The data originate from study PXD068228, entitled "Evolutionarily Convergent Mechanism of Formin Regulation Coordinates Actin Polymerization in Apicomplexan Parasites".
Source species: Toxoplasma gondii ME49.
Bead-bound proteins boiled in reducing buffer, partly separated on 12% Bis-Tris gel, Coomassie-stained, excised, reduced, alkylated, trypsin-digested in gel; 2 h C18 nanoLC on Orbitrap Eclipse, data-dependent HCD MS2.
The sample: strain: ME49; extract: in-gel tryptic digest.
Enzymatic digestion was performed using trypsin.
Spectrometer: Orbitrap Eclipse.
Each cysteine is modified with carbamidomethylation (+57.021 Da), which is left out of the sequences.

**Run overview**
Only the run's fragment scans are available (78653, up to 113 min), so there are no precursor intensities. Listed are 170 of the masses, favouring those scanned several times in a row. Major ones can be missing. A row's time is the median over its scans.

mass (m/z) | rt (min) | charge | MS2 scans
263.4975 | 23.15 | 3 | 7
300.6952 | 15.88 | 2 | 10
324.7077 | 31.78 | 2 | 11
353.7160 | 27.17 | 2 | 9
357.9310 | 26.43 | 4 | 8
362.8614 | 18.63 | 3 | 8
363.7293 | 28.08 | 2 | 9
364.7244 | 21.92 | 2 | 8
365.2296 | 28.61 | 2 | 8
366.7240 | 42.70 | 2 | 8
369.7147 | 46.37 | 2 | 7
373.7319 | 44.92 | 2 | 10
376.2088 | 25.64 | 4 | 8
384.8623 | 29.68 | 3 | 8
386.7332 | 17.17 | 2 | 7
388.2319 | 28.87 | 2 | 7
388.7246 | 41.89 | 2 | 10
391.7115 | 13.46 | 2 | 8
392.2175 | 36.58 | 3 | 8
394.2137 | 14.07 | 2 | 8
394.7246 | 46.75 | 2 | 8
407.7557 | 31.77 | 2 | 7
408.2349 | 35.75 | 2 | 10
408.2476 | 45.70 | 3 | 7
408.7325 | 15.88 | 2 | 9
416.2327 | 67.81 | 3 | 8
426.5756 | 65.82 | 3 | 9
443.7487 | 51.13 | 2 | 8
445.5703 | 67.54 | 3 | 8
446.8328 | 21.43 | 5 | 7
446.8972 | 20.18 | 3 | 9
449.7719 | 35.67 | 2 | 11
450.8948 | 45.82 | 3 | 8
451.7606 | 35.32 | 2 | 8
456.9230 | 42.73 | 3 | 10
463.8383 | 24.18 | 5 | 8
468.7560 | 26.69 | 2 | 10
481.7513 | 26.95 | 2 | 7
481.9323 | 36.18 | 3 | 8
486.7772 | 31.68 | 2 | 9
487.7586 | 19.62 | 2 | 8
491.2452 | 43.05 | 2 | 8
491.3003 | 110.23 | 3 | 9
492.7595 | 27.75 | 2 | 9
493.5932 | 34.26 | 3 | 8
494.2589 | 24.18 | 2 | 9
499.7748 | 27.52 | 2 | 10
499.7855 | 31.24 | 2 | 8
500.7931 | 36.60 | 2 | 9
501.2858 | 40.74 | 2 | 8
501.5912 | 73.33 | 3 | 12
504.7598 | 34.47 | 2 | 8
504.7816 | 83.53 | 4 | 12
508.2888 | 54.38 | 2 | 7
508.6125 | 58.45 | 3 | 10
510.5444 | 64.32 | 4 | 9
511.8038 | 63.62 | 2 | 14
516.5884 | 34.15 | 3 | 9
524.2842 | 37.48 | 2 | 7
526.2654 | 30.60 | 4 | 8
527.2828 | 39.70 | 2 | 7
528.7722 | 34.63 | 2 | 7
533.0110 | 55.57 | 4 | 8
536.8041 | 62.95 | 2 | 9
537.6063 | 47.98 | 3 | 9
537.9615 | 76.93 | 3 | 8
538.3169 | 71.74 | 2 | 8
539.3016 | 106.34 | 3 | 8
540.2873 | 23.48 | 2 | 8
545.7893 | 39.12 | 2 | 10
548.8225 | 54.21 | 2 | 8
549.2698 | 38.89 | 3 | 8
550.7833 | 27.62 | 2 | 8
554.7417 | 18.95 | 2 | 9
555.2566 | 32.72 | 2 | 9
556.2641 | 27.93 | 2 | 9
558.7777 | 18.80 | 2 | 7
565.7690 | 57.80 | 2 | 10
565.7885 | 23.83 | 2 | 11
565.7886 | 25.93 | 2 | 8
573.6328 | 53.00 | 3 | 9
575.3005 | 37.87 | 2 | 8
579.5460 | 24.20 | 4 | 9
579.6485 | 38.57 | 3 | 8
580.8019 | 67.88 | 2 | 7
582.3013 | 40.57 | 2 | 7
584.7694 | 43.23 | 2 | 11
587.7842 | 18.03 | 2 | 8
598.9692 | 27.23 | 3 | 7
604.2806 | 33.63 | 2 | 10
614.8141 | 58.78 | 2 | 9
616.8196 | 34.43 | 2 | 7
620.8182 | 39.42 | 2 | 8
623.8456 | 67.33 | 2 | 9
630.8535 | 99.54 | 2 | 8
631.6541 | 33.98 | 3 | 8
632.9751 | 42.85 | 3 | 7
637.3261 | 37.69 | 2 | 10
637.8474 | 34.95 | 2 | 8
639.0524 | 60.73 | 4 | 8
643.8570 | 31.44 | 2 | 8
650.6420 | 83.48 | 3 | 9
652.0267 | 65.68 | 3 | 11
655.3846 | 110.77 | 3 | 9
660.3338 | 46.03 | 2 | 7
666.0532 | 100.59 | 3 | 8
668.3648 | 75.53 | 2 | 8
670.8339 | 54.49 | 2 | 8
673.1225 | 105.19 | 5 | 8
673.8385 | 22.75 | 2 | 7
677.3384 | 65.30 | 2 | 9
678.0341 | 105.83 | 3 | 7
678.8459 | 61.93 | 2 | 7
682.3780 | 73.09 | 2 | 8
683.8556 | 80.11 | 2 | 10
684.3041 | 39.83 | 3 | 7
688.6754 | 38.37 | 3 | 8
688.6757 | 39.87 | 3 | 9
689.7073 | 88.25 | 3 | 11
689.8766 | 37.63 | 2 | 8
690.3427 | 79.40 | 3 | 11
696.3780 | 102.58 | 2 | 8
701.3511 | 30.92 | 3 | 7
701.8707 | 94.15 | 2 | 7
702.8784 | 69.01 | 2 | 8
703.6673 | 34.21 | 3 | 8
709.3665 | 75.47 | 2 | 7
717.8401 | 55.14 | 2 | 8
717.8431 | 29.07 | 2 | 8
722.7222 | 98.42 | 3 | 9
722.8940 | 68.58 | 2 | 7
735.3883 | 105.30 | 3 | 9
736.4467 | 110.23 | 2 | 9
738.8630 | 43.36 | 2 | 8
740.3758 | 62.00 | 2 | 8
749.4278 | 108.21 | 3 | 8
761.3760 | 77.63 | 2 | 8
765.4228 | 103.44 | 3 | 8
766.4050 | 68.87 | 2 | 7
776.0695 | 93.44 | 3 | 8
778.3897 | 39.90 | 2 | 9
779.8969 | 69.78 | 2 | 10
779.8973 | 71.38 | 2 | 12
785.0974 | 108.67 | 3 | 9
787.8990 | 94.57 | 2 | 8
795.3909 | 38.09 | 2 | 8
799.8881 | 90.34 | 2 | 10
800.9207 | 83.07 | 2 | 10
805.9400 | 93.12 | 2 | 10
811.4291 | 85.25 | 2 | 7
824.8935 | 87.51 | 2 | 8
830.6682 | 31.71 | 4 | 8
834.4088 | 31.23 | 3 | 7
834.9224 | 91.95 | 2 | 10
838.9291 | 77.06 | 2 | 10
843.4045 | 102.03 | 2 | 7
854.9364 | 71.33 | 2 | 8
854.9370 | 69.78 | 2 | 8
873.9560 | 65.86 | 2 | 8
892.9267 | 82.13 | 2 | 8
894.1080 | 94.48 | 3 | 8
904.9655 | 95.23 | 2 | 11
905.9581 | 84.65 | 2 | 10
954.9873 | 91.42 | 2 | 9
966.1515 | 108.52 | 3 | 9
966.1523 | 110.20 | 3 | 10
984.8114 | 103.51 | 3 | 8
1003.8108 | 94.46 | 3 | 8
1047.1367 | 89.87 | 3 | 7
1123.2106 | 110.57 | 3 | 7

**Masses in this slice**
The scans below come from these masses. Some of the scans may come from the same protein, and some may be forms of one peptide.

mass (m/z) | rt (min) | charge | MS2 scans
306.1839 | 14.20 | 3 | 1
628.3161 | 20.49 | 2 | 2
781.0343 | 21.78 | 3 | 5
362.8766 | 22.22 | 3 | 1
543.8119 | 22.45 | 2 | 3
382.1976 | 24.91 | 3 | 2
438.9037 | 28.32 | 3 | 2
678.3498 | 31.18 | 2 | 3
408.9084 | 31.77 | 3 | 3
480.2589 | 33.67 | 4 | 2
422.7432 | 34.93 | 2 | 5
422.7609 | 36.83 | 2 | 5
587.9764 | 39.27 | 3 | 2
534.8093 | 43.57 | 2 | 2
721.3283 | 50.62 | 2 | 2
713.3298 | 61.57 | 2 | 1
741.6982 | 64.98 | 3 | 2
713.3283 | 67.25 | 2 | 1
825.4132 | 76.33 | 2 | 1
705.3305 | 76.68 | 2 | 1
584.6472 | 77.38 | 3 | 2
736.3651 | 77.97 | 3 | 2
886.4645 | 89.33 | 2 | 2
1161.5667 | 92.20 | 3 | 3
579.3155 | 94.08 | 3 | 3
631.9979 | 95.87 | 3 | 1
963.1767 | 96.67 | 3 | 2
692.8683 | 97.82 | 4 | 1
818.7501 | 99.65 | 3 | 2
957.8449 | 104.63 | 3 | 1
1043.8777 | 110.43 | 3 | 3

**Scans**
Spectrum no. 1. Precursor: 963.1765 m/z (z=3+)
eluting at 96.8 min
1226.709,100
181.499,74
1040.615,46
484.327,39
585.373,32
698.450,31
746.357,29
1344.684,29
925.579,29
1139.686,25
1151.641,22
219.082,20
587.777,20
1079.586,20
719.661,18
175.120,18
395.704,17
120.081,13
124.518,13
Best hit: DGGQIQHPGAVNVAM[+15.9949]AVSVDGGLLTPVLR
Confidence in the match: fairly confident, 90%
Assignments: 175.120 y1, 219.082 int(AM[+15.9949]), 484.327 y4, 585.373 y5, 587.777 b12^2+, 698.450 y6, 746.357 b15^2+, 925.579 y9, 1040.615 y10, 1139.686 y11, 1226.709 y12, 1344.684 b14

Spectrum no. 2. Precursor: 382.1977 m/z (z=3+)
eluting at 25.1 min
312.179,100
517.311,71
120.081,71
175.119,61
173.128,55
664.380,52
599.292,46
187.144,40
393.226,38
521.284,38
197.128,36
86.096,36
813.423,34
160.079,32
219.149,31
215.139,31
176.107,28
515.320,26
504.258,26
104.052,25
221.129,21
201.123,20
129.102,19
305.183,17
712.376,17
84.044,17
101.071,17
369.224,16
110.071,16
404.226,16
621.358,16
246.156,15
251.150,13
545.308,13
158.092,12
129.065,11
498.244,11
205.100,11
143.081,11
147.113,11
Best hit: MTVTITADHR
Confidence in the match: confident, 99%
Assignments: 86.096 imm(L/I), 104.052 imm(M), 110.071 imm(H), 158.092 y1-NH3, 175.119 y1, 205.100 a2, 312.179 y2, 498.244 y4, 599.292 y5, 712.376 y6, 813.423 y7

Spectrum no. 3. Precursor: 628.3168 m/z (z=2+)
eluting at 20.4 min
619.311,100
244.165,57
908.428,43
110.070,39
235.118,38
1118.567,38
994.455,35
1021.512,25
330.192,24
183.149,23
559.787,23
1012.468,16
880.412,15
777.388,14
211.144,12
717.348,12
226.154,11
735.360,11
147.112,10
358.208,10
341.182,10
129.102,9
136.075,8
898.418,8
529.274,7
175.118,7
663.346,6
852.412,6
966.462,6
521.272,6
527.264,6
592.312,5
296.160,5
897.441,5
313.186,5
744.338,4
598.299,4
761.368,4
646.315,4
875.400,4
Best hit: HPIMNAAYNPK
Confidence in the match: confident, 99%
Assignments: 110.070 imm(H), 129.102 y1-H2O, 136.075 imm(Y), 147.112 y1, 183.149 int(PI-CO), 211.144 int(PI), 226.154 y2-H2O, 235.118 b2, 244.165 y2, 330.192 b3-H2O, 341.182 y3-NH3, 358.208 y3, 521.272 y4, 527.264 int(PIMNA), 559.787 y10^2+, 592.312 y5, 598.299 int(PIMNAA), 619.311 precursor-H2O^2+, 646.315 b6-H2O, 663.346 y6, 717.348 b7-H2O, 735.360 b7, 777.388 y7, 880.412 b8-H2O, 898.418 b8, 908.428 y8, 994.455 b9-H2O, 1012.468 b9, 1021.512 y9, 1118.567 y10

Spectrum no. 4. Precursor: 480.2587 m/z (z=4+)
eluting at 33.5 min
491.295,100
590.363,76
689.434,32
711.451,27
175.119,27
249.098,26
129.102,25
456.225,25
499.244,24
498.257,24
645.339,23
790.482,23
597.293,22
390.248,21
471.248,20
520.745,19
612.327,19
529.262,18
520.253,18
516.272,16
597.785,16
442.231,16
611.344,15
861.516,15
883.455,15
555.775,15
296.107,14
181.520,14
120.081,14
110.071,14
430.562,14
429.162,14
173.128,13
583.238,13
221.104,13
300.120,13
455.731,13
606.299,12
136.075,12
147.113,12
Best hit: QHLHLPSDEATVVTSKR
Confidence in the match: confident, 99%
Assignments: 110.071 imm(H), 175.119 y1, 249.098 b2-NH3, 300.120 int(PSD), 390.248 y3, 429.162 int(PSDE), 430.562 y12^3+, 455.731 b8-H2O^2+, 456.225 b8-NH3^2+, 491.295 y4, 498.257 b4-H2O, 499.244 b4-NH3, 516.272 b4, 520.253 b9-H2O^2+, 520.745 b9-NH3^2+, 529.262 b9^2+, 555.775 b10-H2O^2+, 590.363 y5, 606.299 b11-H2O^2+, 611.344 b5-H2O, 612.327 b5-NH3, 645.339 y12^2+, 689.434 y6, 790.482 y7, 861.516 y8

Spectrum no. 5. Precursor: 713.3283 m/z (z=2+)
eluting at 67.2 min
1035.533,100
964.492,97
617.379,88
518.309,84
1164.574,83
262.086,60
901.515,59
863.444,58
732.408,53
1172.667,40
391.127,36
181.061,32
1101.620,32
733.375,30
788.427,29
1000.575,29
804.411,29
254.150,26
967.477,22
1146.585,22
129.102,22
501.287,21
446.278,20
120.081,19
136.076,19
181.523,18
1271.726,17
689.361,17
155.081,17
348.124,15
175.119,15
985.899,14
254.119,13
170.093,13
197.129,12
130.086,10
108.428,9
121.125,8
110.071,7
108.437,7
Best hit: NM[+15.9949]EATMDVPVFR
Confidence in the match: confident, 99%
Assignments: 120.081 imm(F), 175.119 y1, 197.129 int(VP), 262.086 b2, 348.124 int(M[+15.9949]EA), 391.127 b3, 501.287 y4-NH3, 518.309 y4, 617.379 y5, 732.408 y6, 863.444 y7, 964.492 y8, 1035.533 y9, 1164.574 y10

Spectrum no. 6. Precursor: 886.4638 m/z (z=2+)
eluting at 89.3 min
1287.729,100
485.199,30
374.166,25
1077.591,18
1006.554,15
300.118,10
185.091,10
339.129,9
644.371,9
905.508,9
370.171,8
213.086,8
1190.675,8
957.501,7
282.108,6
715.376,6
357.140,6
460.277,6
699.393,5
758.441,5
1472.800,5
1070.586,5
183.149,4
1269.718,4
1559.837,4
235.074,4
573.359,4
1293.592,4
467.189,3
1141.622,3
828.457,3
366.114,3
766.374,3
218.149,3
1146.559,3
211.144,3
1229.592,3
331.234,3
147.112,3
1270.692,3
Best hit: DPSGQPLATFNAIELAK
Confidence in the match: confident, 99%
Assignments: 147.112 y1, 183.149 int(PL-CO), 185.091 a2, 211.144 int(PL), 213.086 b2, 218.149 y2, 282.108 b3-H2O, 300.118 b3, 331.234 y3, 339.129 b4-H2O, 357.140 b4, 370.171 int(PSGQ), 460.277 y4, 467.189 b5-H2O, 485.199 b5, 573.359 y5, 644.371 y12^2+, 699.393 y13-H2O^2+, 758.441 y7, 766.374 b8, 905.508 y8, 1006.554 y9, 1077.591 y10, 1190.675 y11, 1269.718 y12-H2O, 1270.692 y12-NH3, 1287.729 y12, 1472.800 y14, 1559.837 y15

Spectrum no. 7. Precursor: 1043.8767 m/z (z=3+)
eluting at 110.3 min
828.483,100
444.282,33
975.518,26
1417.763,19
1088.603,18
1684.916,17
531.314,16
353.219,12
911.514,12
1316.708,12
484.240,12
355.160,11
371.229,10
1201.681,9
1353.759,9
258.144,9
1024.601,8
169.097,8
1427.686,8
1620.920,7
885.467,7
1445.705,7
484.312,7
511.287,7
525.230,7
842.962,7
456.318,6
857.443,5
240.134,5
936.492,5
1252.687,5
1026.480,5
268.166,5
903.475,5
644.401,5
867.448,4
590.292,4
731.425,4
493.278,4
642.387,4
Best hit: GLSLISASSSPAADSTPAVTDLLM[+15.9949]PSLSPSLK
Confidence in the match: confident, 99%
Assignments: 169.097 int(PA), 240.134 b3-H2O, 258.144 b3, 268.166 int(PAV), 353.219 b4-H2O, 355.160 int(PAAD), 371.229 b4, 444.282 y4, 456.318 a5, 484.240 int(PAVTD), 484.312 b5, 531.314 y5, 642.387 b7, 644.401 y6, 731.425 y7, 828.483 y8, 842.962 y16^2+, 885.467 b10-H2O, 903.475 b10, 911.514 y9-CH4SO, 975.518 y9, 1024.601 y10-CH4SO, 1088.603 y10, 1201.681 y11, 1316.708 y12, 1353.759 y13-CH4SO, 1417.763 y13, 1427.686 b16-H2O, 1445.705 b16, 1620.920 y16-CH4SO, 1684.916 y16

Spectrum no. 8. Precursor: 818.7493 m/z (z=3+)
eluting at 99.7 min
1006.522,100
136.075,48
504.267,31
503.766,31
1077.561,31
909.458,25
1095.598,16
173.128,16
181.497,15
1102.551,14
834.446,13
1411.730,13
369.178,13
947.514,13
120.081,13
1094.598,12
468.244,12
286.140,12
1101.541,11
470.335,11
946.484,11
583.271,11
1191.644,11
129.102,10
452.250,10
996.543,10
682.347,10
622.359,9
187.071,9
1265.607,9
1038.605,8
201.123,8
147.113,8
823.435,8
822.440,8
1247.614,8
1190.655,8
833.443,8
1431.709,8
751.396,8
Best hit: EGVTVDVGSTVGYLAPSAEVASAFK
Confidence in the match: confident, 99%
Assignments: 120.081 imm(F), 129.102 y1-H2O, 136.075 imm(Y), 147.113 y1, 173.128 int(VT-CO), 187.071 b2, 201.123 int(VT), 286.140 b3, 369.178 b4-H2O, 452.250 y4, 468.244 b5-H2O, 503.766 y10^2+, 504.267 y10^2+ isotope, 583.271 b6-H2O, 622.359 y6, 682.347 b7-H2O, 751.396 y7, 822.440 y8, 909.458 y9, 1006.522 y10, 1077.561 y11, 1101.541 b12, 1102.551 b12 isotope, 1190.655 y12

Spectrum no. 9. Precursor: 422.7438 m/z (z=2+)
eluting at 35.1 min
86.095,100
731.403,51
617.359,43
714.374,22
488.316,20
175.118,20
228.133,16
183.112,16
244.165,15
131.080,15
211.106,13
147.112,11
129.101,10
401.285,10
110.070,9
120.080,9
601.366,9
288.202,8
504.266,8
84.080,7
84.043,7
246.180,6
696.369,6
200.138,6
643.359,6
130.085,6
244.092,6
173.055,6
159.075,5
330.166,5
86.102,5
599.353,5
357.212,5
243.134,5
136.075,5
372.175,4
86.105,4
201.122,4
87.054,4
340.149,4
Best hit: LNLEEVK
Confidence in the match: confident, 99%
Assignments: 84.043 imm(E-H2O), 84.080 imm(K-NH3), 86.095 imm(L/I), 87.054 imm(N), 129.101 y1-H2O, 130.085 y1-NH3, 147.112 y1, 200.138 a2, 211.106 b2-NH3, 228.133 b2, 243.134 int(LE), 246.180 y2, 357.212 y3-H2O, 372.175 int(LEE), 504.266 y4, 617.359 y5, 714.374 y6-NH3, 731.403 y6

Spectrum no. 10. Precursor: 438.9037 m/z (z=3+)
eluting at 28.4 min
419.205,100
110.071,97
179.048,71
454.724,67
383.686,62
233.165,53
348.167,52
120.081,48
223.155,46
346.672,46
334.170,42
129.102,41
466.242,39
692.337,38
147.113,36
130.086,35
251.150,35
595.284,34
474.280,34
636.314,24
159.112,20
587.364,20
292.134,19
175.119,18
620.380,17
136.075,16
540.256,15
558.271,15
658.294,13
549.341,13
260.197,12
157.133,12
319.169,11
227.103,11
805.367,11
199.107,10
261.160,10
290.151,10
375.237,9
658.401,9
Best hit: HIYGSHAAAFLK
Confidence in the match: confident, 99%
Assignments: 110.071 imm(H), 120.081 imm(F), 129.102 y1-H2O, 130.086 y1-NH3, 136.075 imm(Y), 147.113 y1, 223.155 a2, 233.165 int(FL-CO), 251.150 b2, 260.197 y2, 261.160 int(FL), 290.151 int(AAF), 348.167 b6^2+, 383.686 b7^2+, 419.205 b8^2+, 454.724 b9^2+, 540.256 b5-H2O, 549.341 y5, 558.271 b5, 620.380 y6

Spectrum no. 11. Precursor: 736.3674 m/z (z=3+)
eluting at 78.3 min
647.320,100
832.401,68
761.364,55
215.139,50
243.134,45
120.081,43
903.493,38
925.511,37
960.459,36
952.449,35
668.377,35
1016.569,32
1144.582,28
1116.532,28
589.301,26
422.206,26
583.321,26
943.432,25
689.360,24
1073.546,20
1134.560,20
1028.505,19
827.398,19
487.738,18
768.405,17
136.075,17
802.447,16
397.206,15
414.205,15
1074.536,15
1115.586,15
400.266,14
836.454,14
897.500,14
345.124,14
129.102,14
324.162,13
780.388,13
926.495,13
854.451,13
Best hit: IEATMPTTFAALQANPQM[+15.9949]QK
Confidence in the match: fairly confident, 90%
Assignments: 120.081 imm(F), 129.102 y1-H2O, 215.139 a2, 243.134 b2, 324.162 y5^2+, 397.206 b4-H2O, 422.206 y3, 583.321 y5-CH4SO, 589.301 int(PTTFAA), 647.320 y5, 761.364 y6, 768.405 y7-CH4SO, 827.398 b8-H2O, 832.401 y7, 943.432 y8-NH3, 960.459 y8, 1073.546 y9, 1116.532 b11-H2O, 1134.560 b11, 1144.582 y10

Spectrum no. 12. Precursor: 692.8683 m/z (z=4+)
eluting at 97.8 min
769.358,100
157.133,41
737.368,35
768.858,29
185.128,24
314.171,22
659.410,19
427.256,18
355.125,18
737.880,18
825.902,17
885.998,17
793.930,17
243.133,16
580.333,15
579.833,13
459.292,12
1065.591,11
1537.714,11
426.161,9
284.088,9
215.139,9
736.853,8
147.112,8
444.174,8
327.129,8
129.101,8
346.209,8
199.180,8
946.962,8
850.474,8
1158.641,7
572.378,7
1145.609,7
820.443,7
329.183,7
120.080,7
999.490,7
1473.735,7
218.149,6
Best hit: EGDAAPVGTTVALLAEKEEDISLIQAK
Confidence in the match: fairly confident, 90%
Assignments: 129.101 y1-H2O, 147.112 y1, 218.149 y2, 284.088 b3-H2O, 314.171 int(LAE), 329.183 y3-NH3, 346.209 y3, 355.125 b4-H2O, 426.161 b5-H2O, 427.256 int(LLAE), 444.174 b5, 459.292 y4, 572.378 y5, 659.410 y6, 793.930 y14^2+, 850.474 y15^2+, 885.998 y16^2+, 1145.609 y10

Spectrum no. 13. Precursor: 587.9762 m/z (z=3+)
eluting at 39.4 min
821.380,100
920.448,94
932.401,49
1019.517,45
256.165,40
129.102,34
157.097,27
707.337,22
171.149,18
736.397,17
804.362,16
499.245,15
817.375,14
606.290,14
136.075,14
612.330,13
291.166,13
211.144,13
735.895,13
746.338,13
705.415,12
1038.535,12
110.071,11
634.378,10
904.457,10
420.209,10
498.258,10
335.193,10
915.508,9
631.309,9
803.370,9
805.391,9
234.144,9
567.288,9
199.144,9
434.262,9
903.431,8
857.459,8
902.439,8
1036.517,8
Compared with scan 4, the neutral mass is about 156.10 Da lighter. Shifted by that mass: that scan's y3 to 234.144 (y2 here), y4 to 335.193 (y3 here), y5 to 434.262 (y4 here), y7 to 634.378 (y6 here), y8 to 705.415 (y7 here).
Best hit: QHLHLPSDEATVVTSK
Confidence in the match: fairly confident, 90%
Assignments: 110.071 imm(H), 129.102 y1-H2O, 234.144 y2, 335.193 y3, 434.262 y4, 498.258 b4-H2O, 499.245 b4-NH3, 567.288 y11^2+, 606.290 b11-H2O^2+, 612.330 b5-NH3, 634.378 y6, 705.415 y7, 1036.517 y10
Further peaks fit a co-eluting peptide: GVVVNTWEGSK (2+, m/z 588.30): 157.097 b2, 256.165 b3, 291.166 y3, 420.209 y4, 707.337 y6, 821.380 y7, 920.448 y8, 1019.517 y9

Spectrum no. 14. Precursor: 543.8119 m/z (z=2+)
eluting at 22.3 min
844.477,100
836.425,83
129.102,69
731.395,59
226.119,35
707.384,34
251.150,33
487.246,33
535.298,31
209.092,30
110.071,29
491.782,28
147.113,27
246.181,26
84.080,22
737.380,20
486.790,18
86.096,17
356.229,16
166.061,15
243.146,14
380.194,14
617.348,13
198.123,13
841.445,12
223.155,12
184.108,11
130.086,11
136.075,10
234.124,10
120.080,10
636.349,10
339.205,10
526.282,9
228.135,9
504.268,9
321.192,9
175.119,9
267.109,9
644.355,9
Against scan 9, the neutral mass is about 242.14 Da heavier. Shared peaks include scan 9's y1, y2, y4, y5 and y6.
Best hit: NKLNLEEVK
Confidence in the match: confident, 99%
Assignments: 84.080 imm(K-NH3), 86.096 imm(L/I), 129.102 y1-H2O, 130.086 y1-NH3, 147.113 y1, 226.119 b2-NH3, 228.135 int(LN), 243.146 b2, 246.181 y2, 339.205 b3-NH3, 356.229 b3, 486.790 y8^2+, 487.246 y4-NH3, 504.268 y4, 535.298 precursor-NH3^2+, 617.348 y5, 731.395 y6, 841.445 b7, 844.477 y7

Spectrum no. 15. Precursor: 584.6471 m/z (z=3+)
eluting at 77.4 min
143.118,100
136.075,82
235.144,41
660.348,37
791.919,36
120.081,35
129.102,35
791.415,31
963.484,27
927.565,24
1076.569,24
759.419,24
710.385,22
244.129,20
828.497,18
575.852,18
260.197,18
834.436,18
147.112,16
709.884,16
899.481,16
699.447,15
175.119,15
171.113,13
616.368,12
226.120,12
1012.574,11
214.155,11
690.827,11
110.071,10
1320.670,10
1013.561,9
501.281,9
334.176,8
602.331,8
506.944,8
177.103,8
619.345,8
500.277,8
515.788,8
Best hit: GIYVDKLEAM[+15.9949]VQELK
Confidence in the match: confident, 99%
Assignments: 129.102 y1-H2O, 136.075 imm(Y), 143.118 a2, 147.112 y1, 171.113 b2, 244.129 int(DK), 260.197 y2, 334.176 b3, 500.277 y4-NH3, 616.368 y5, 660.348 y11^2+, 709.884 y12^2+, 710.385 y12^2+ isotope, 759.419 y13-CH4SO^2+, 791.415 y13^2+, 791.919 y13^2+ isotope, 834.436 y7, 899.481 y8-CH4SO, 963.484 y8, 1012.574 y9-CH4SO, 1076.569 y9

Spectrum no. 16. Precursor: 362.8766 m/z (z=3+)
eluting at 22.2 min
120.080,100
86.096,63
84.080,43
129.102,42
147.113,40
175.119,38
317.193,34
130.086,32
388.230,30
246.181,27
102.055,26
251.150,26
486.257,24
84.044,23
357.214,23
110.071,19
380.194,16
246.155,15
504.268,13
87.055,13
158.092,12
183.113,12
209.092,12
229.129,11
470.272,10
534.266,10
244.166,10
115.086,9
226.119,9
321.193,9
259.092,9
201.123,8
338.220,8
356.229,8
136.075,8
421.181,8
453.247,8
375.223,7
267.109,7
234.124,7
The same neutral mass as scan 14, in a different charge state and at about the same time. Recurring here: that scan's b3, y1, y2 and y4.
Best hit: NKLNLEEVK
Confidence in the match: confident, 99%
Assignments: 84.044 imm(E-H2O), 84.080 imm(K-NH3), 86.096 imm(L/I), 87.055 a1, 102.055 imm(E), 129.102 y1-H2O, 130.086 y1-NH3, 147.113 y1, 226.119 b2-NH3, 246.181 y2, 338.220 b3-H2O, 356.229 b3, 357.214 y3-H2O, 375.223 y3, 453.247 b4-NH3, 470.272 b4, 486.257 y4-H2O, 504.268 y4

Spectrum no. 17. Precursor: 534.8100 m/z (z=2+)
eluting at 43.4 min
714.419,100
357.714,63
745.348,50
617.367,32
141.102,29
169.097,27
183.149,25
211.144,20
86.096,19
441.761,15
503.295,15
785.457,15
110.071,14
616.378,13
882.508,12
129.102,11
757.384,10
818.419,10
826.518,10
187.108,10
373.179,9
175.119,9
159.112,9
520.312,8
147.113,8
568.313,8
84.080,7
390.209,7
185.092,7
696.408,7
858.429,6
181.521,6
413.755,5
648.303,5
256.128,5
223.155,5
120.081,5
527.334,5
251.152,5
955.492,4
Best hit: VSPAPPPYLK
Confidence in the match: confident, 99%
Assignments: 84.080 imm(K-NH3), 86.096 imm(L/I), 129.102 y1-H2O, 147.113 y1, 159.112 a2, 169.097 b2-H2O, 185.092 int(SP), 187.108 b2, 256.128 int(SPA), 357.714 y6^2+, 441.761 y8^2+, 520.312 y4, 568.313 int(PPPYL), 617.367 y5, 714.419 y6, 785.457 y7, 882.508 y8
Further peaks fit a co-eluting peptide: GAGGPILIGSAR (2+, m/z 534.81): 175.119 y1, 390.209 y4, 503.295 y5, 616.378 y6, 826.518 y8

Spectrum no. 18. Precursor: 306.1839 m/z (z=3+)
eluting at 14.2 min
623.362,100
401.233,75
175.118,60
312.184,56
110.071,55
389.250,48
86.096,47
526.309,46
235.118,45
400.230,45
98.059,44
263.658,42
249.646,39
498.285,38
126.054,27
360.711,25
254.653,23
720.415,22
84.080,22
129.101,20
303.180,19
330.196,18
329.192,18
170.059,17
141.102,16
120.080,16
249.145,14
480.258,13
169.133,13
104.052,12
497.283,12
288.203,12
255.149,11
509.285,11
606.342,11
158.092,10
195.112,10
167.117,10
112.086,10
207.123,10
Best hit: VPPPHTLR
Confidence in the match: confident, 99%
Assignments: 86.096 imm(L/I), 110.071 imm(H), 112.086 imm(R-NH3), 158.092 y1-NH3, 167.117 int(PP-CO), 169.133 a2, 175.118 y1, 195.112 int(PP), 207.123 int(PH-CO), 235.118 int(PH), 254.653 y4-H2O^2+, 255.149 y4-NH3^2+, 263.658 y4^2+, 288.203 y2, 303.180 y5-H2O^2+, 312.184 y5^2+, 360.711 y6^2+, 389.250 y3, 400.230 y7-H2O^2+, 509.285 y4-NH3, 526.309 y4, 623.362 y5, 720.415 y6

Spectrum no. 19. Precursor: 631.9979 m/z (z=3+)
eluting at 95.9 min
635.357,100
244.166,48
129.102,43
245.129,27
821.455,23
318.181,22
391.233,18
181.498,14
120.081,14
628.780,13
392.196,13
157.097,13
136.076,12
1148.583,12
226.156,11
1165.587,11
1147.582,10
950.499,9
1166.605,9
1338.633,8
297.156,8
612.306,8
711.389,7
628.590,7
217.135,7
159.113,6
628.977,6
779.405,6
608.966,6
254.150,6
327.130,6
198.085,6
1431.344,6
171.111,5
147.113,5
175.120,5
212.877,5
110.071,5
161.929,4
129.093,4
Best hit: GVGTIMAVGGTESVPFFPK
Confidence in the match: fairly confident, 90%
Assignments: 120.081 imm(F), 129.102 a2, 147.113 y1, 157.097 b2, 171.111 int(AV), 217.135 int(PF-CO), 226.156 y2-H2O, 244.166 y2, 245.129 int(PF), 297.156 b4-H2O, 318.181 y5^2+, 391.233 y3, 392.196 int(PFF), 635.357 y5, 711.389 b8-H2O, 821.455 y7, 950.499 y8, 1147.582 y11-H2O, 1148.583 y11-H2O isotope, 1165.587 y11

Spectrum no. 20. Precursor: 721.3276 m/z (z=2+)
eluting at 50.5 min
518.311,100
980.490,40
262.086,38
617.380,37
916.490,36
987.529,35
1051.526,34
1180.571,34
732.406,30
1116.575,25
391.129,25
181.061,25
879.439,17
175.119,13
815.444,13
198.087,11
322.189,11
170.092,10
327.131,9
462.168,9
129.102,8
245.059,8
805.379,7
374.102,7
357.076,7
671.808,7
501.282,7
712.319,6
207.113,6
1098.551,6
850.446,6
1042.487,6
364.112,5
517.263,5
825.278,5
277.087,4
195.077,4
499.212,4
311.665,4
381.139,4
Compared with scan 5, this peptide measures about 16.00 Da heavier. The peaks in common include scan 5's b2, b3, y1, y4, y5 and y6. Shifted by that mass: that scan's y7 to 879.439, y8 to 980.490, y9 to 1051.526, y10 to 1180.571.
Best hit: NM[+15.9949]EATM[+15.9949]DVPVFR
Confidence in the match: confident, 99%
Assignments: 175.119 y1, 198.087 b2-CH4SO, 245.059 b2-NH3, 262.086 b2, 277.087 int(M[+15.9949]E), 322.189 y2, 327.131 b3-CH4SO, 374.102 b3-NH3, 391.129 b3, 462.168 b4, 501.282 y4-NH3, 517.263 y9-H2O^2+, 518.311 y4, 617.380 y5, 712.319 precursor-H2O^2+, 732.406 y6, 815.444 y7-CH4SO, 825.278 b7, 879.439 y7, 916.490 y8-CH4SO, 980.490 y8, 987.529 y9-CH4SO, 1051.526 y9, 1116.575 y10-CH4SO, 1180.571 y10

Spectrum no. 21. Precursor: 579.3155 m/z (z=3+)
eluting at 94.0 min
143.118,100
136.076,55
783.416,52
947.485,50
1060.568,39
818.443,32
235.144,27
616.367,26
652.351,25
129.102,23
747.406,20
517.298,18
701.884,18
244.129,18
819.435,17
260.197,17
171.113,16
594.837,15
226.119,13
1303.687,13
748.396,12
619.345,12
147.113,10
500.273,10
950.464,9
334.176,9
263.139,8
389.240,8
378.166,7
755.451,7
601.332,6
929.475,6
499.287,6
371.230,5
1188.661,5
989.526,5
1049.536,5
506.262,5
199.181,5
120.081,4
Relative to scan 15, the neutral mass is about 15.99 Da lighter. The peaks in common include that scan's b2, b3, y1, y2 and y5. Moved by the same mass, divided by the ion's charge: that scan's y7 to 818.443, y8 to 947.485, y9 to 1060.568, y11^2+ to 652.351, y12^2+ to 701.884.
Best hit: GIYVDKLEAMVQELK
Confidence in the match: confident, 99%
Assignments: 129.102 y1-H2O, 136.076 imm(Y), 143.118 a2, 147.113 y1, 171.113 b2, 235.144 int(YV-CO), 244.129 int(DK), 260.197 y2, 263.139 int(YV), 334.176 b3, 371.230 y3-H2O, 378.166 int(YVD), 389.240 y3, 499.287 y4-H2O, 500.273 y4-NH3, 506.262 int(YVDK), 517.298 y4, 594.837 y10^2+, 616.367 y5, 652.351 y11^2+, 701.884 y12^2+, 747.406 y6, 783.416 y13^2+, 818.443 y7, 929.475 y8-H2O, 947.485 y8, 989.526 b9, 1060.568 y9, 1188.661 y10, 1303.687 y11

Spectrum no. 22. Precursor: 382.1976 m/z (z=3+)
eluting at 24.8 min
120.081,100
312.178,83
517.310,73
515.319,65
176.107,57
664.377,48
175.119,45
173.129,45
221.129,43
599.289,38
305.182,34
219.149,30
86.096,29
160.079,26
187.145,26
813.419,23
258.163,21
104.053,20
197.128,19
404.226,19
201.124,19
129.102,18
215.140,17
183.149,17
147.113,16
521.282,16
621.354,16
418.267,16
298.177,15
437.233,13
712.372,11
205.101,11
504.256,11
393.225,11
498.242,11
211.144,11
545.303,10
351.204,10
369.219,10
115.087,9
The same precursor as scan 2 and at about the same time. Recurring here: that scan's y1, y2, y4, y5, y6 and y7.
Best hit: MTVTITADHR
Confidence in the match: confident, 99%
Assignments: 86.096 imm(L/I), 104.053 imm(M), 175.119 y1, 205.101 a2, 312.178 y2, 498.242 y4, 599.289 y5, 712.372 y6, 813.419 y7

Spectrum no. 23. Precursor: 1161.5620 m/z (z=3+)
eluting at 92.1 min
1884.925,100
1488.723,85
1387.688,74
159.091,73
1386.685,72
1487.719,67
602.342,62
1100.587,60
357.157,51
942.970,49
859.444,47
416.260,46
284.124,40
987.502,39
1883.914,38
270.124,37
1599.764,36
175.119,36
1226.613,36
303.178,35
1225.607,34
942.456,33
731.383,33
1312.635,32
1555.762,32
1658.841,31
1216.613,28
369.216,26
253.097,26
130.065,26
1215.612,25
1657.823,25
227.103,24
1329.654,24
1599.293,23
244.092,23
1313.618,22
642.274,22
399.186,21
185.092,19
Best hit: WTSPSVDQDVKDQLPEGLTGNDLQQEWLQR
Confidence in the match: fairly confident, 90%
Assignments: 159.091 imm(W), 175.119 y1, 185.092 int(SP), 227.103 int(PE), 244.092 int(DQ), 270.124 b2-H2O, 284.124 int(PEG), 303.178 y2, 357.157 b3-H2O, 399.186 int(PSVD), 416.260 y3, 602.342 y4, 642.274 int(PSVDQD), 731.383 y5, 859.444 y6, 942.456 y16^2+, 987.502 y7, 1100.587 y8, 1215.612 y9, 1216.613 y9 isotope, 1312.635 b24^2+, 1329.654 y10, 1386.685 y11, 1387.688 y11 isotope, 1487.719 y12, 1488.723 y12 isotope, 1599.764 b14, 1657.823 y14, 1883.914 y16

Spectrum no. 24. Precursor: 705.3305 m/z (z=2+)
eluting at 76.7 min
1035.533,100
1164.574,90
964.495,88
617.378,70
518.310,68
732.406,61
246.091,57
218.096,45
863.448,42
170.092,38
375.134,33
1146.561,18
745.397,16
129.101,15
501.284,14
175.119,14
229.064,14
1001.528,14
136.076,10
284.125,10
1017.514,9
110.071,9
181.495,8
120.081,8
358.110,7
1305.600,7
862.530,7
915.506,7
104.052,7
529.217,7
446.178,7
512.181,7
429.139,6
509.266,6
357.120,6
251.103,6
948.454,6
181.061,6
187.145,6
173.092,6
Compared with scan 5, the neutral mass is about 16.00 Da lighter. The peaks in common include scan 5's y1, y4, y5, y6, y7, y8, y9 and y10. Shifted by that mass: that scan's b2 to 246.091, b3 to 375.134.
Best hit: NMEATMDVPVFR
Confidence in the match: confident, 99%
Assignments: 104.052 imm(M), 120.081 imm(F), 173.092 int(AT), 175.119 y1, 218.096 a2, 229.064 b2-NH3, 246.091 b2, 357.120 b3-H2O, 358.110 b3-NH3, 375.134 b3, 501.284 y4-NH3, 509.266 y9-H2O^2+, 518.310 y4, 617.378 y5, 732.406 y6, 863.448 y7, 964.495 y8, 1017.514 y9-H2O, 1035.533 y9, 1146.561 y10-H2O, 1164.574 y10

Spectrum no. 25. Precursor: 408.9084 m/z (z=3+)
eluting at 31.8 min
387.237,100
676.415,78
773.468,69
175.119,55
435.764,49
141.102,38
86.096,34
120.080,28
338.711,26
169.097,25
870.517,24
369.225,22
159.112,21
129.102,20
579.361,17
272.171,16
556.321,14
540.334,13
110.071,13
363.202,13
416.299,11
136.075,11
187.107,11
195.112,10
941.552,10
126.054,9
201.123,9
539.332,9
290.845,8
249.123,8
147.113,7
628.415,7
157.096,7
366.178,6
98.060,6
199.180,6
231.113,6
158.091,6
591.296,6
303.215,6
Relative to scan 17, the neutral mass is about 156.10 Da heavier. Shared peaks include scan 17's b2. Shifted by that mass, divided by the ion's charge: scan 17's y1 to 303.215 (y2 here), y4 to 676.415 (y5 here), y5 to 773.468 (y6 here), y6 to 870.517 (y7 here), y6^2+ to 435.764 (y7^2+ here).
Best hit: VSPAPPPYLKR
Confidence in the match: confident, 99%
Assignments: 86.096 imm(L/I), 136.075 imm(Y), 158.091 y1-NH3, 159.112 a2, 169.097 b2-H2O, 175.119 y1, 187.107 b2, 195.112 int(PP), 303.215 y2, 338.711 y5^2+, 363.202 int(PAPP), 387.237 y6^2+, 416.299 y3, 435.764 y7^2+, 579.361 y4, 676.415 y5, 773.468 y6, 870.517 y7, 941.552 y8

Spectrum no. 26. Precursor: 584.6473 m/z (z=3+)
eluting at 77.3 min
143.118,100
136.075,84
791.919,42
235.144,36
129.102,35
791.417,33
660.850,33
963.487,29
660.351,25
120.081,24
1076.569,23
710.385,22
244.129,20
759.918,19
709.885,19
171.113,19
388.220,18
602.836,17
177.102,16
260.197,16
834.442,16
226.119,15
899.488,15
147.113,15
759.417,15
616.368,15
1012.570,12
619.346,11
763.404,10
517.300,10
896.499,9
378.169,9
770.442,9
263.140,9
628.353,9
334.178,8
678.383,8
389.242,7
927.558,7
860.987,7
Same precursor as scan 15 and at about the same time. The peaks in common include scan 15's y2, y5, y7, y8, y9, y11^2+, y12^2+ and y13^2+.
Best hit: GIYVDKLEAM[+15.9949]VQELK
Confidence in the match: confident, 99%
Assignments: 129.102 y1-H2O, 136.075 imm(Y), 143.118 a2, 147.113 y1, 171.113 b2, 235.144 int(YV-CO), 244.129 int(DK), 260.197 y2, 263.140 int(YV), 334.178 b3, 378.169 int(YVD), 389.242 y3, 517.300 y4, 602.836 y10^2+, 616.368 y5, 628.353 y11-CH4SO^2+, 660.351 y11^2+, 660.850 y11^2+ isotope, 709.885 y12^2+, 710.385 y12^2+ isotope, 759.417 y13-CH4SO^2+, 759.918 y13-CH4SO^2+ isotope, 763.404 y6, 770.442 y7-CH4SO, 791.417 y13^2+, 791.919 y13^2+ isotope, 834.442 y7, 899.488 y8-CH4SO, 963.487 y8, 1012.570 y9-CH4SO, 1076.569 y9

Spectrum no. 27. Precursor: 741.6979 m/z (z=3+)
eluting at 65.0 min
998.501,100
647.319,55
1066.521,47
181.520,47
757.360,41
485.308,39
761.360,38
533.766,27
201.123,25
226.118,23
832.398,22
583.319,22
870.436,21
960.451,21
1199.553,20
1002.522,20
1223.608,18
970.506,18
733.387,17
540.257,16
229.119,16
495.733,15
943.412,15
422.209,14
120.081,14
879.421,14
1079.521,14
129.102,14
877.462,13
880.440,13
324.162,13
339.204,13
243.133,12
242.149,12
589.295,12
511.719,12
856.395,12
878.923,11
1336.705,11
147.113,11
Relative to scan 11, this peptide measures about 15.99 Da heavier. Shared peaks include that scan's b2, y3, y5, y5^2+, y6, y7 and y8.
Best hit: IEATM[+15.9949]PTTFAALQANPQM[+15.9949]QK
Confidence in the match: fairly confident, 90%
Assignments: 120.081 imm(F), 129.102 y1-H2O, 147.113 y1, 243.133 b2, 324.162 y5^2+, 422.209 y3, 583.319 y5-CH4SO, 589.295 int(PTTFAA), 647.319 y5, 761.360 y6, 832.398 y7, 943.412 y8-NH3, 960.451 y8, 1079.521 b10

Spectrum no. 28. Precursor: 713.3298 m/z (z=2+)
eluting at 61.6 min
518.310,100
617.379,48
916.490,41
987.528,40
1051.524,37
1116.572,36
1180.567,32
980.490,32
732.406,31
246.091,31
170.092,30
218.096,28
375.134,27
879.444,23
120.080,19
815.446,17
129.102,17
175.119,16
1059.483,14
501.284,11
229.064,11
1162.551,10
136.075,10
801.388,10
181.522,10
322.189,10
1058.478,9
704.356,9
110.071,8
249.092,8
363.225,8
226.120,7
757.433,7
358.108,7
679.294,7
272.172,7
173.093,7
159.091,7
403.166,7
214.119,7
The same precursor as scan 5, but 6 min earlier. A modification may sit on another residue here, which would move the fragments between the two sites. The peaks in common include that scan's y1, y4, y5 and y6.
Best hit: NMEATM[+15.9949]DVPVFR
Confidence in the match: confident, 99%
Assignments: 120.080 imm(F), 173.093 int(AT), 175.119 y1, 218.096 a2, 229.064 b2-NH3, 246.091 b2, 249.092 int(TM[+15.9949]), 322.189 y2, 358.108 b3-NH3, 375.134 b3, 501.284 y4-NH3, 518.310 y4, 617.379 y5, 732.406 y6, 815.446 y7-CH4SO, 879.444 y7, 916.490 y8-CH4SO, 980.490 y8, 987.528 y9-CH4SO, 1051.524 y9, 1116.572 y10-CH4SO, 1162.551 y10-H2O, 1180.567 y10

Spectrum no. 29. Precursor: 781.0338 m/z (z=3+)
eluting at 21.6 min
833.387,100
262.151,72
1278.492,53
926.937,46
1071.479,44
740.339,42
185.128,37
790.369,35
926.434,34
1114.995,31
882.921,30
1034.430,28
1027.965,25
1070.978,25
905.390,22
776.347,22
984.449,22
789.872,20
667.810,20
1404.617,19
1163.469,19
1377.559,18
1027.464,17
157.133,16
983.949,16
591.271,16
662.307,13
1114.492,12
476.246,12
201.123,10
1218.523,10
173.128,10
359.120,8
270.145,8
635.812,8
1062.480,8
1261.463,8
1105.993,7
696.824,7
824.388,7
Best hit: LSSSDSVSVSSSQSGRPTTGGDSR
Confidence in the match: confident, 99%
Assignments: 173.128 a2, 201.123 b2, 262.151 y2, 270.145 b3-H2O, 696.824 y14^2+, 740.339 y15^2+, 776.347 b16^2+, 789.872 y16^2+, 790.369 y8, 824.388 y17-H2O^2+, 833.387 y17^2+, 882.921 y18^2+, 926.434 y19^2+, 926.937 y19^2+ isotope, 983.949 y20^2+, 984.449 y20^2+ isotope, 1027.464 y21^2+, 1027.965 y21^2+ isotope, 1062.480 y22-NH3^2+, 1070.978 y22^2+, 1071.479 y22^2+ isotope, 1105.993 y23-NH3^2+, 1114.492 y23^2+, 1114.995 y23^2+ isotope

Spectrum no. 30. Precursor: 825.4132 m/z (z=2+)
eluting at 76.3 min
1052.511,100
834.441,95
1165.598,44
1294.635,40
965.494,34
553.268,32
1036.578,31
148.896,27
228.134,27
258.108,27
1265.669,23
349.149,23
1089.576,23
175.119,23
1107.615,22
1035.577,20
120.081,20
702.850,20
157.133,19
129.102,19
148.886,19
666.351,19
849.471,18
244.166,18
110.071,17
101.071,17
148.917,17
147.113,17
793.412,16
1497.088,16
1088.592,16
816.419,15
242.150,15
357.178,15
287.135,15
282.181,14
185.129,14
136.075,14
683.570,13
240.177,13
Best hit: GAVQEISMPALSSTMK
Confidence in the match: confident, 99%
Assignments: 101.071 a2, 129.102 y1-H2O, 147.113 y1, 157.133 int(AL-CO), 185.129 int(AL), 228.134 b3, 258.108 int(QE), 282.181 int(PAL), 357.178 int(VQE), 553.268 y5, 666.351 y6, 702.850 y13-H2O^2+, 816.419 precursor-H2O^2+, 834.441 y8, 965.494 y9, 1052.511 y10, 1165.598 y11, 1294.635 y12

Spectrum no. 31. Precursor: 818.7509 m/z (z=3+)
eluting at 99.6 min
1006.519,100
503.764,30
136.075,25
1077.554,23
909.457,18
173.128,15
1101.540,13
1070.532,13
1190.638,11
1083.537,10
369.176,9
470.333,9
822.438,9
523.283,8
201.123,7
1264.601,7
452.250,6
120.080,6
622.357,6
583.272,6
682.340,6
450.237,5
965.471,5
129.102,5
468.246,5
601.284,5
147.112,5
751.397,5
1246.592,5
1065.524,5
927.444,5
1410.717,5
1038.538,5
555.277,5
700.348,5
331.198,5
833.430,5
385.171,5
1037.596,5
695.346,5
The same precursor as scan 8 and at about the same time. Shared peaks include that scan's y6, y7, y8, y9, y10, y10^2+, y11 and y12.
Best hit: EGVTVDVGSTVGYLAPSAEVASAFK
Confidence in the match: confident, 99%
Assignments: 120.080 imm(F), 129.102 y1-H2O, 136.075 imm(Y), 147.112 y1, 173.128 int(VT-CO), 201.123 int(VT), 369.176 b4-H2O, 385.171 int(PSAE), 452.250 y4, 468.246 b5-H2O, 503.764 y10^2+, 523.283 y5, 555.277 int(PSAEVA), 583.272 b6-H2O, 601.284 b6, 622.357 y6, 682.340 b7-H2O, 700.348 b7, 751.397 y7, 822.438 y8, 909.457 y9, 927.444 b10-H2O, 1006.519 y10, 1077.554 y11, 1083.537 b12-H2O, 1101.540 b12, 1190.638 y12, 1246.592 b13-H2O, 1264.601 b13, 1410.717 y14

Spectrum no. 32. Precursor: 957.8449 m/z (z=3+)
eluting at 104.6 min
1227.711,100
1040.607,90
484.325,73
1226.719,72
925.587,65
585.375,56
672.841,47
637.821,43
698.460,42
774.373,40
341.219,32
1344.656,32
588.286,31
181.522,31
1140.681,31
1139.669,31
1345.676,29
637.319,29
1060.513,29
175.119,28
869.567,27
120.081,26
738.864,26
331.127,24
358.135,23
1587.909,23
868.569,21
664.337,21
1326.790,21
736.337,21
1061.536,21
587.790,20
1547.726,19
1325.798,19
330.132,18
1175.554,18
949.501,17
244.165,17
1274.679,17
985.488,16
Against scan 1, this peptide measures about 15.99 Da lighter. Shared peaks include that scan's y1, y4, y5, y6, y9, y10, y11 and y12.
Best hit: DGGQIQHPGAVNVAMAVSVDGGLLTPVLR
Confidence in the match: confident, 99%
Assignments: 175.119 y1, 341.219 y6-NH3^2+, 358.135 b4, 484.325 y4, 585.375 y5, 587.790 b12^2+, 637.319 b13^2+, 637.821 b13^2+ isotope, 672.841 b14^2+, 698.460 y6, 736.337 b7, 868.569 y8, 925.587 y9, 1040.607 y10, 1060.513 b11, 1139.669 y11, 1140.681 y11 isotope, 1226.719 y12, 1227.711 y12 isotope, 1325.798 y13, 1326.790 y13 isotope, 1344.656 b14

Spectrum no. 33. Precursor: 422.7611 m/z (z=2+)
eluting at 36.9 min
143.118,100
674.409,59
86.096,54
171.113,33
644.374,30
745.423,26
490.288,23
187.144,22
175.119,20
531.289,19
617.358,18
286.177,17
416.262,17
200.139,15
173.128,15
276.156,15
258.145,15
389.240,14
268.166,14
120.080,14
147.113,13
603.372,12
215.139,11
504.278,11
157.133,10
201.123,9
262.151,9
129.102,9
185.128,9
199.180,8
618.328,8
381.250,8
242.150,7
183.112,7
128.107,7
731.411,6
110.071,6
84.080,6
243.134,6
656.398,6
Best hit: AVALTLEK
Confidence in the match: confident, 99%
Assignments: 84.080 imm(K-NH3), 86.096 imm(L/I), 129.102 y1-H2O, 143.118 a2, 147.113 y1, 157.133 int(AL-CO), 171.113 b2, 185.128 int(AL), 187.144 int(LT-CO), 215.139 int(LT), 242.150 b3, 243.134 int(LE), 258.145 y2-H2O, 268.166 int(ALT-H2O), 276.156 y2, 286.177 int(ALT), 389.240 y3, 490.288 y4, 603.372 y5, 656.398 y6-H2O, 674.409 y6

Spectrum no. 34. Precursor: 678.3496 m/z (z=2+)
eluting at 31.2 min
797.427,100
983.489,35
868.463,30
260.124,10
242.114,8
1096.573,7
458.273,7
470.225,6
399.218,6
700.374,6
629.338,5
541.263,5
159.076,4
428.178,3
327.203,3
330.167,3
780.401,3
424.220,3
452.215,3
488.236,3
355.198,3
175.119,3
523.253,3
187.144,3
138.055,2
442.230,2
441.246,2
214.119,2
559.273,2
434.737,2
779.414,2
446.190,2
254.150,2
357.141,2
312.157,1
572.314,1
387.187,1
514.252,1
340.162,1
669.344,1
Best hit: TGTLDAPAGNPSVR
Confidence in the match: confident, 99%
Assignments: 159.076 b2, 175.119 y1, 242.114 b3-H2O, 260.124 b3, 312.157 int(TLD-H2O), 330.167 int(TLD), 340.162 int(PAGN), 355.198 b4-H2O, 387.187 int(GTLD), 399.218 y8^2+, 434.737 y9^2+, 441.246 y4-NH3, 458.273 y4, 470.225 b5-H2O, 488.236 b5, 541.263 b6-H2O, 559.273 b6, 572.314 y5, 629.338 y6, 669.344 precursor-H2O^2+, 700.374 y7, 779.414 y8-H2O, 780.401 y8-NH3, 797.427 y8, 868.463 y9, 983.489 y10, 1096.573 y11

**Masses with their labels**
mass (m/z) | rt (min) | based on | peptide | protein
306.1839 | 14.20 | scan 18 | VPPPHTLR | PDHE2
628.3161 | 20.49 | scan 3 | HPIMNAAYNPK | PDHE2
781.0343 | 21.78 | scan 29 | LSSSDSVSVSSSQSGRPTTGGDSR | PDHE2
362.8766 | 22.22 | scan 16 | NKLNLEEVK | PDHE2
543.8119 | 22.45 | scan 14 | NKLNLEEVK | PDHE2
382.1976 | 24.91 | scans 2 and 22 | MTVTITADHR | PDHE2
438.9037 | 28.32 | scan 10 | HIYGSHAAAFLK | PDHE2
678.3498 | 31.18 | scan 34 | TGTLDAPAGNPSVR | PDHE2
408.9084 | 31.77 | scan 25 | VSPAPPPYLKR | PDHE2
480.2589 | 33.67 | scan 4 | QHLHLPSDEATVVTSKR | PDHE2
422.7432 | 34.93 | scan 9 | LNLEEVK | PDHE2
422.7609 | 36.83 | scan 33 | AVALTLEK | PDHE2
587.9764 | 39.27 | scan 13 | QHLHLPSDEATVVTSK | PDHE2
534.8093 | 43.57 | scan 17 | VSPAPPPYLK | PDHE2
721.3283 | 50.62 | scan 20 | NM[+15.9949]EATM[+15.9949]DVPVFR | PDHE2
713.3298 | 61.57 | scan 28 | NMEATM[+15.9949]DVPVFR | PDHE2
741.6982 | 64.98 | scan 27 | IEATM[+15.9949]PTTFAALQANPQM[+15.9949]QK | PDHE2
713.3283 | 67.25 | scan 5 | NM[+15.9949]EATMDVPVFR | PDHE2
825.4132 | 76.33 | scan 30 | GAVQEISMPALSSTMK | PDHE2
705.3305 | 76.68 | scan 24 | NMEATMDVPVFR | PDHE2
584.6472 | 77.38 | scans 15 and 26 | GIYVDKLEAM[+15.9949]VQELK | PDHE2
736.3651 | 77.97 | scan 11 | IEATMPTTFAALQANPQM[+15.9949]QK | PDHE2
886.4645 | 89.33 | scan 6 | DPSGQPLATFNAIELAK | PDHE2
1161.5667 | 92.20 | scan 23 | WTSPSVDQDVKDQLPEGLTGNDLQQEWLQR | PDHE2
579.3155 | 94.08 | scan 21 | GIYVDKLEAMVQELK | PDHE2
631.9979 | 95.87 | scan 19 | GVGTIMAVGGTESVPFFPK | PDHE2
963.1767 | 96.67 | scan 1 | DGGQIQHPGAVNVAM[+15.9949]AVSVDGGLLTPVLR | PDHE2
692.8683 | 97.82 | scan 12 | EGDAAPVGTTVALLAEKEEDISLIQAK | PDHE2
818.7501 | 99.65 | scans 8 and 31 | EGVTVDVGSTVGYLAPSAEVASAFK | PDHE2
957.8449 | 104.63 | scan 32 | DGGQIQHPGAVNVAMAVSVDGGLLTPVLR | PDHE2
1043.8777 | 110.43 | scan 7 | GLSLISASSSPAADSTPAVTDLLM[+15.9949]PSLSPSLK | PDHE2

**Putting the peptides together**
- Scans 1, 2, 3, 4, 5, 6, 7, 8, 9, 10, 11, 12, 13, 14, 15, 16, 17, 18, 19, 20, 21, 22, 23, 24, 25, 26, 27, 28, 29, 30, 31, 32, 33 and 34: 24 peptides of Dihydrolipoamide acetyltransferase component of pyruvate dehydrogenase complex (PDHE2, S8GMY7). These scans cover residues 132-147, 195-253, 301-325, 463-486, 500-549, 559-577, 607-623, 625-633, 648-664, 693-704, 708-722, 755-802, 858-890 and 893-914 of its 929 residues.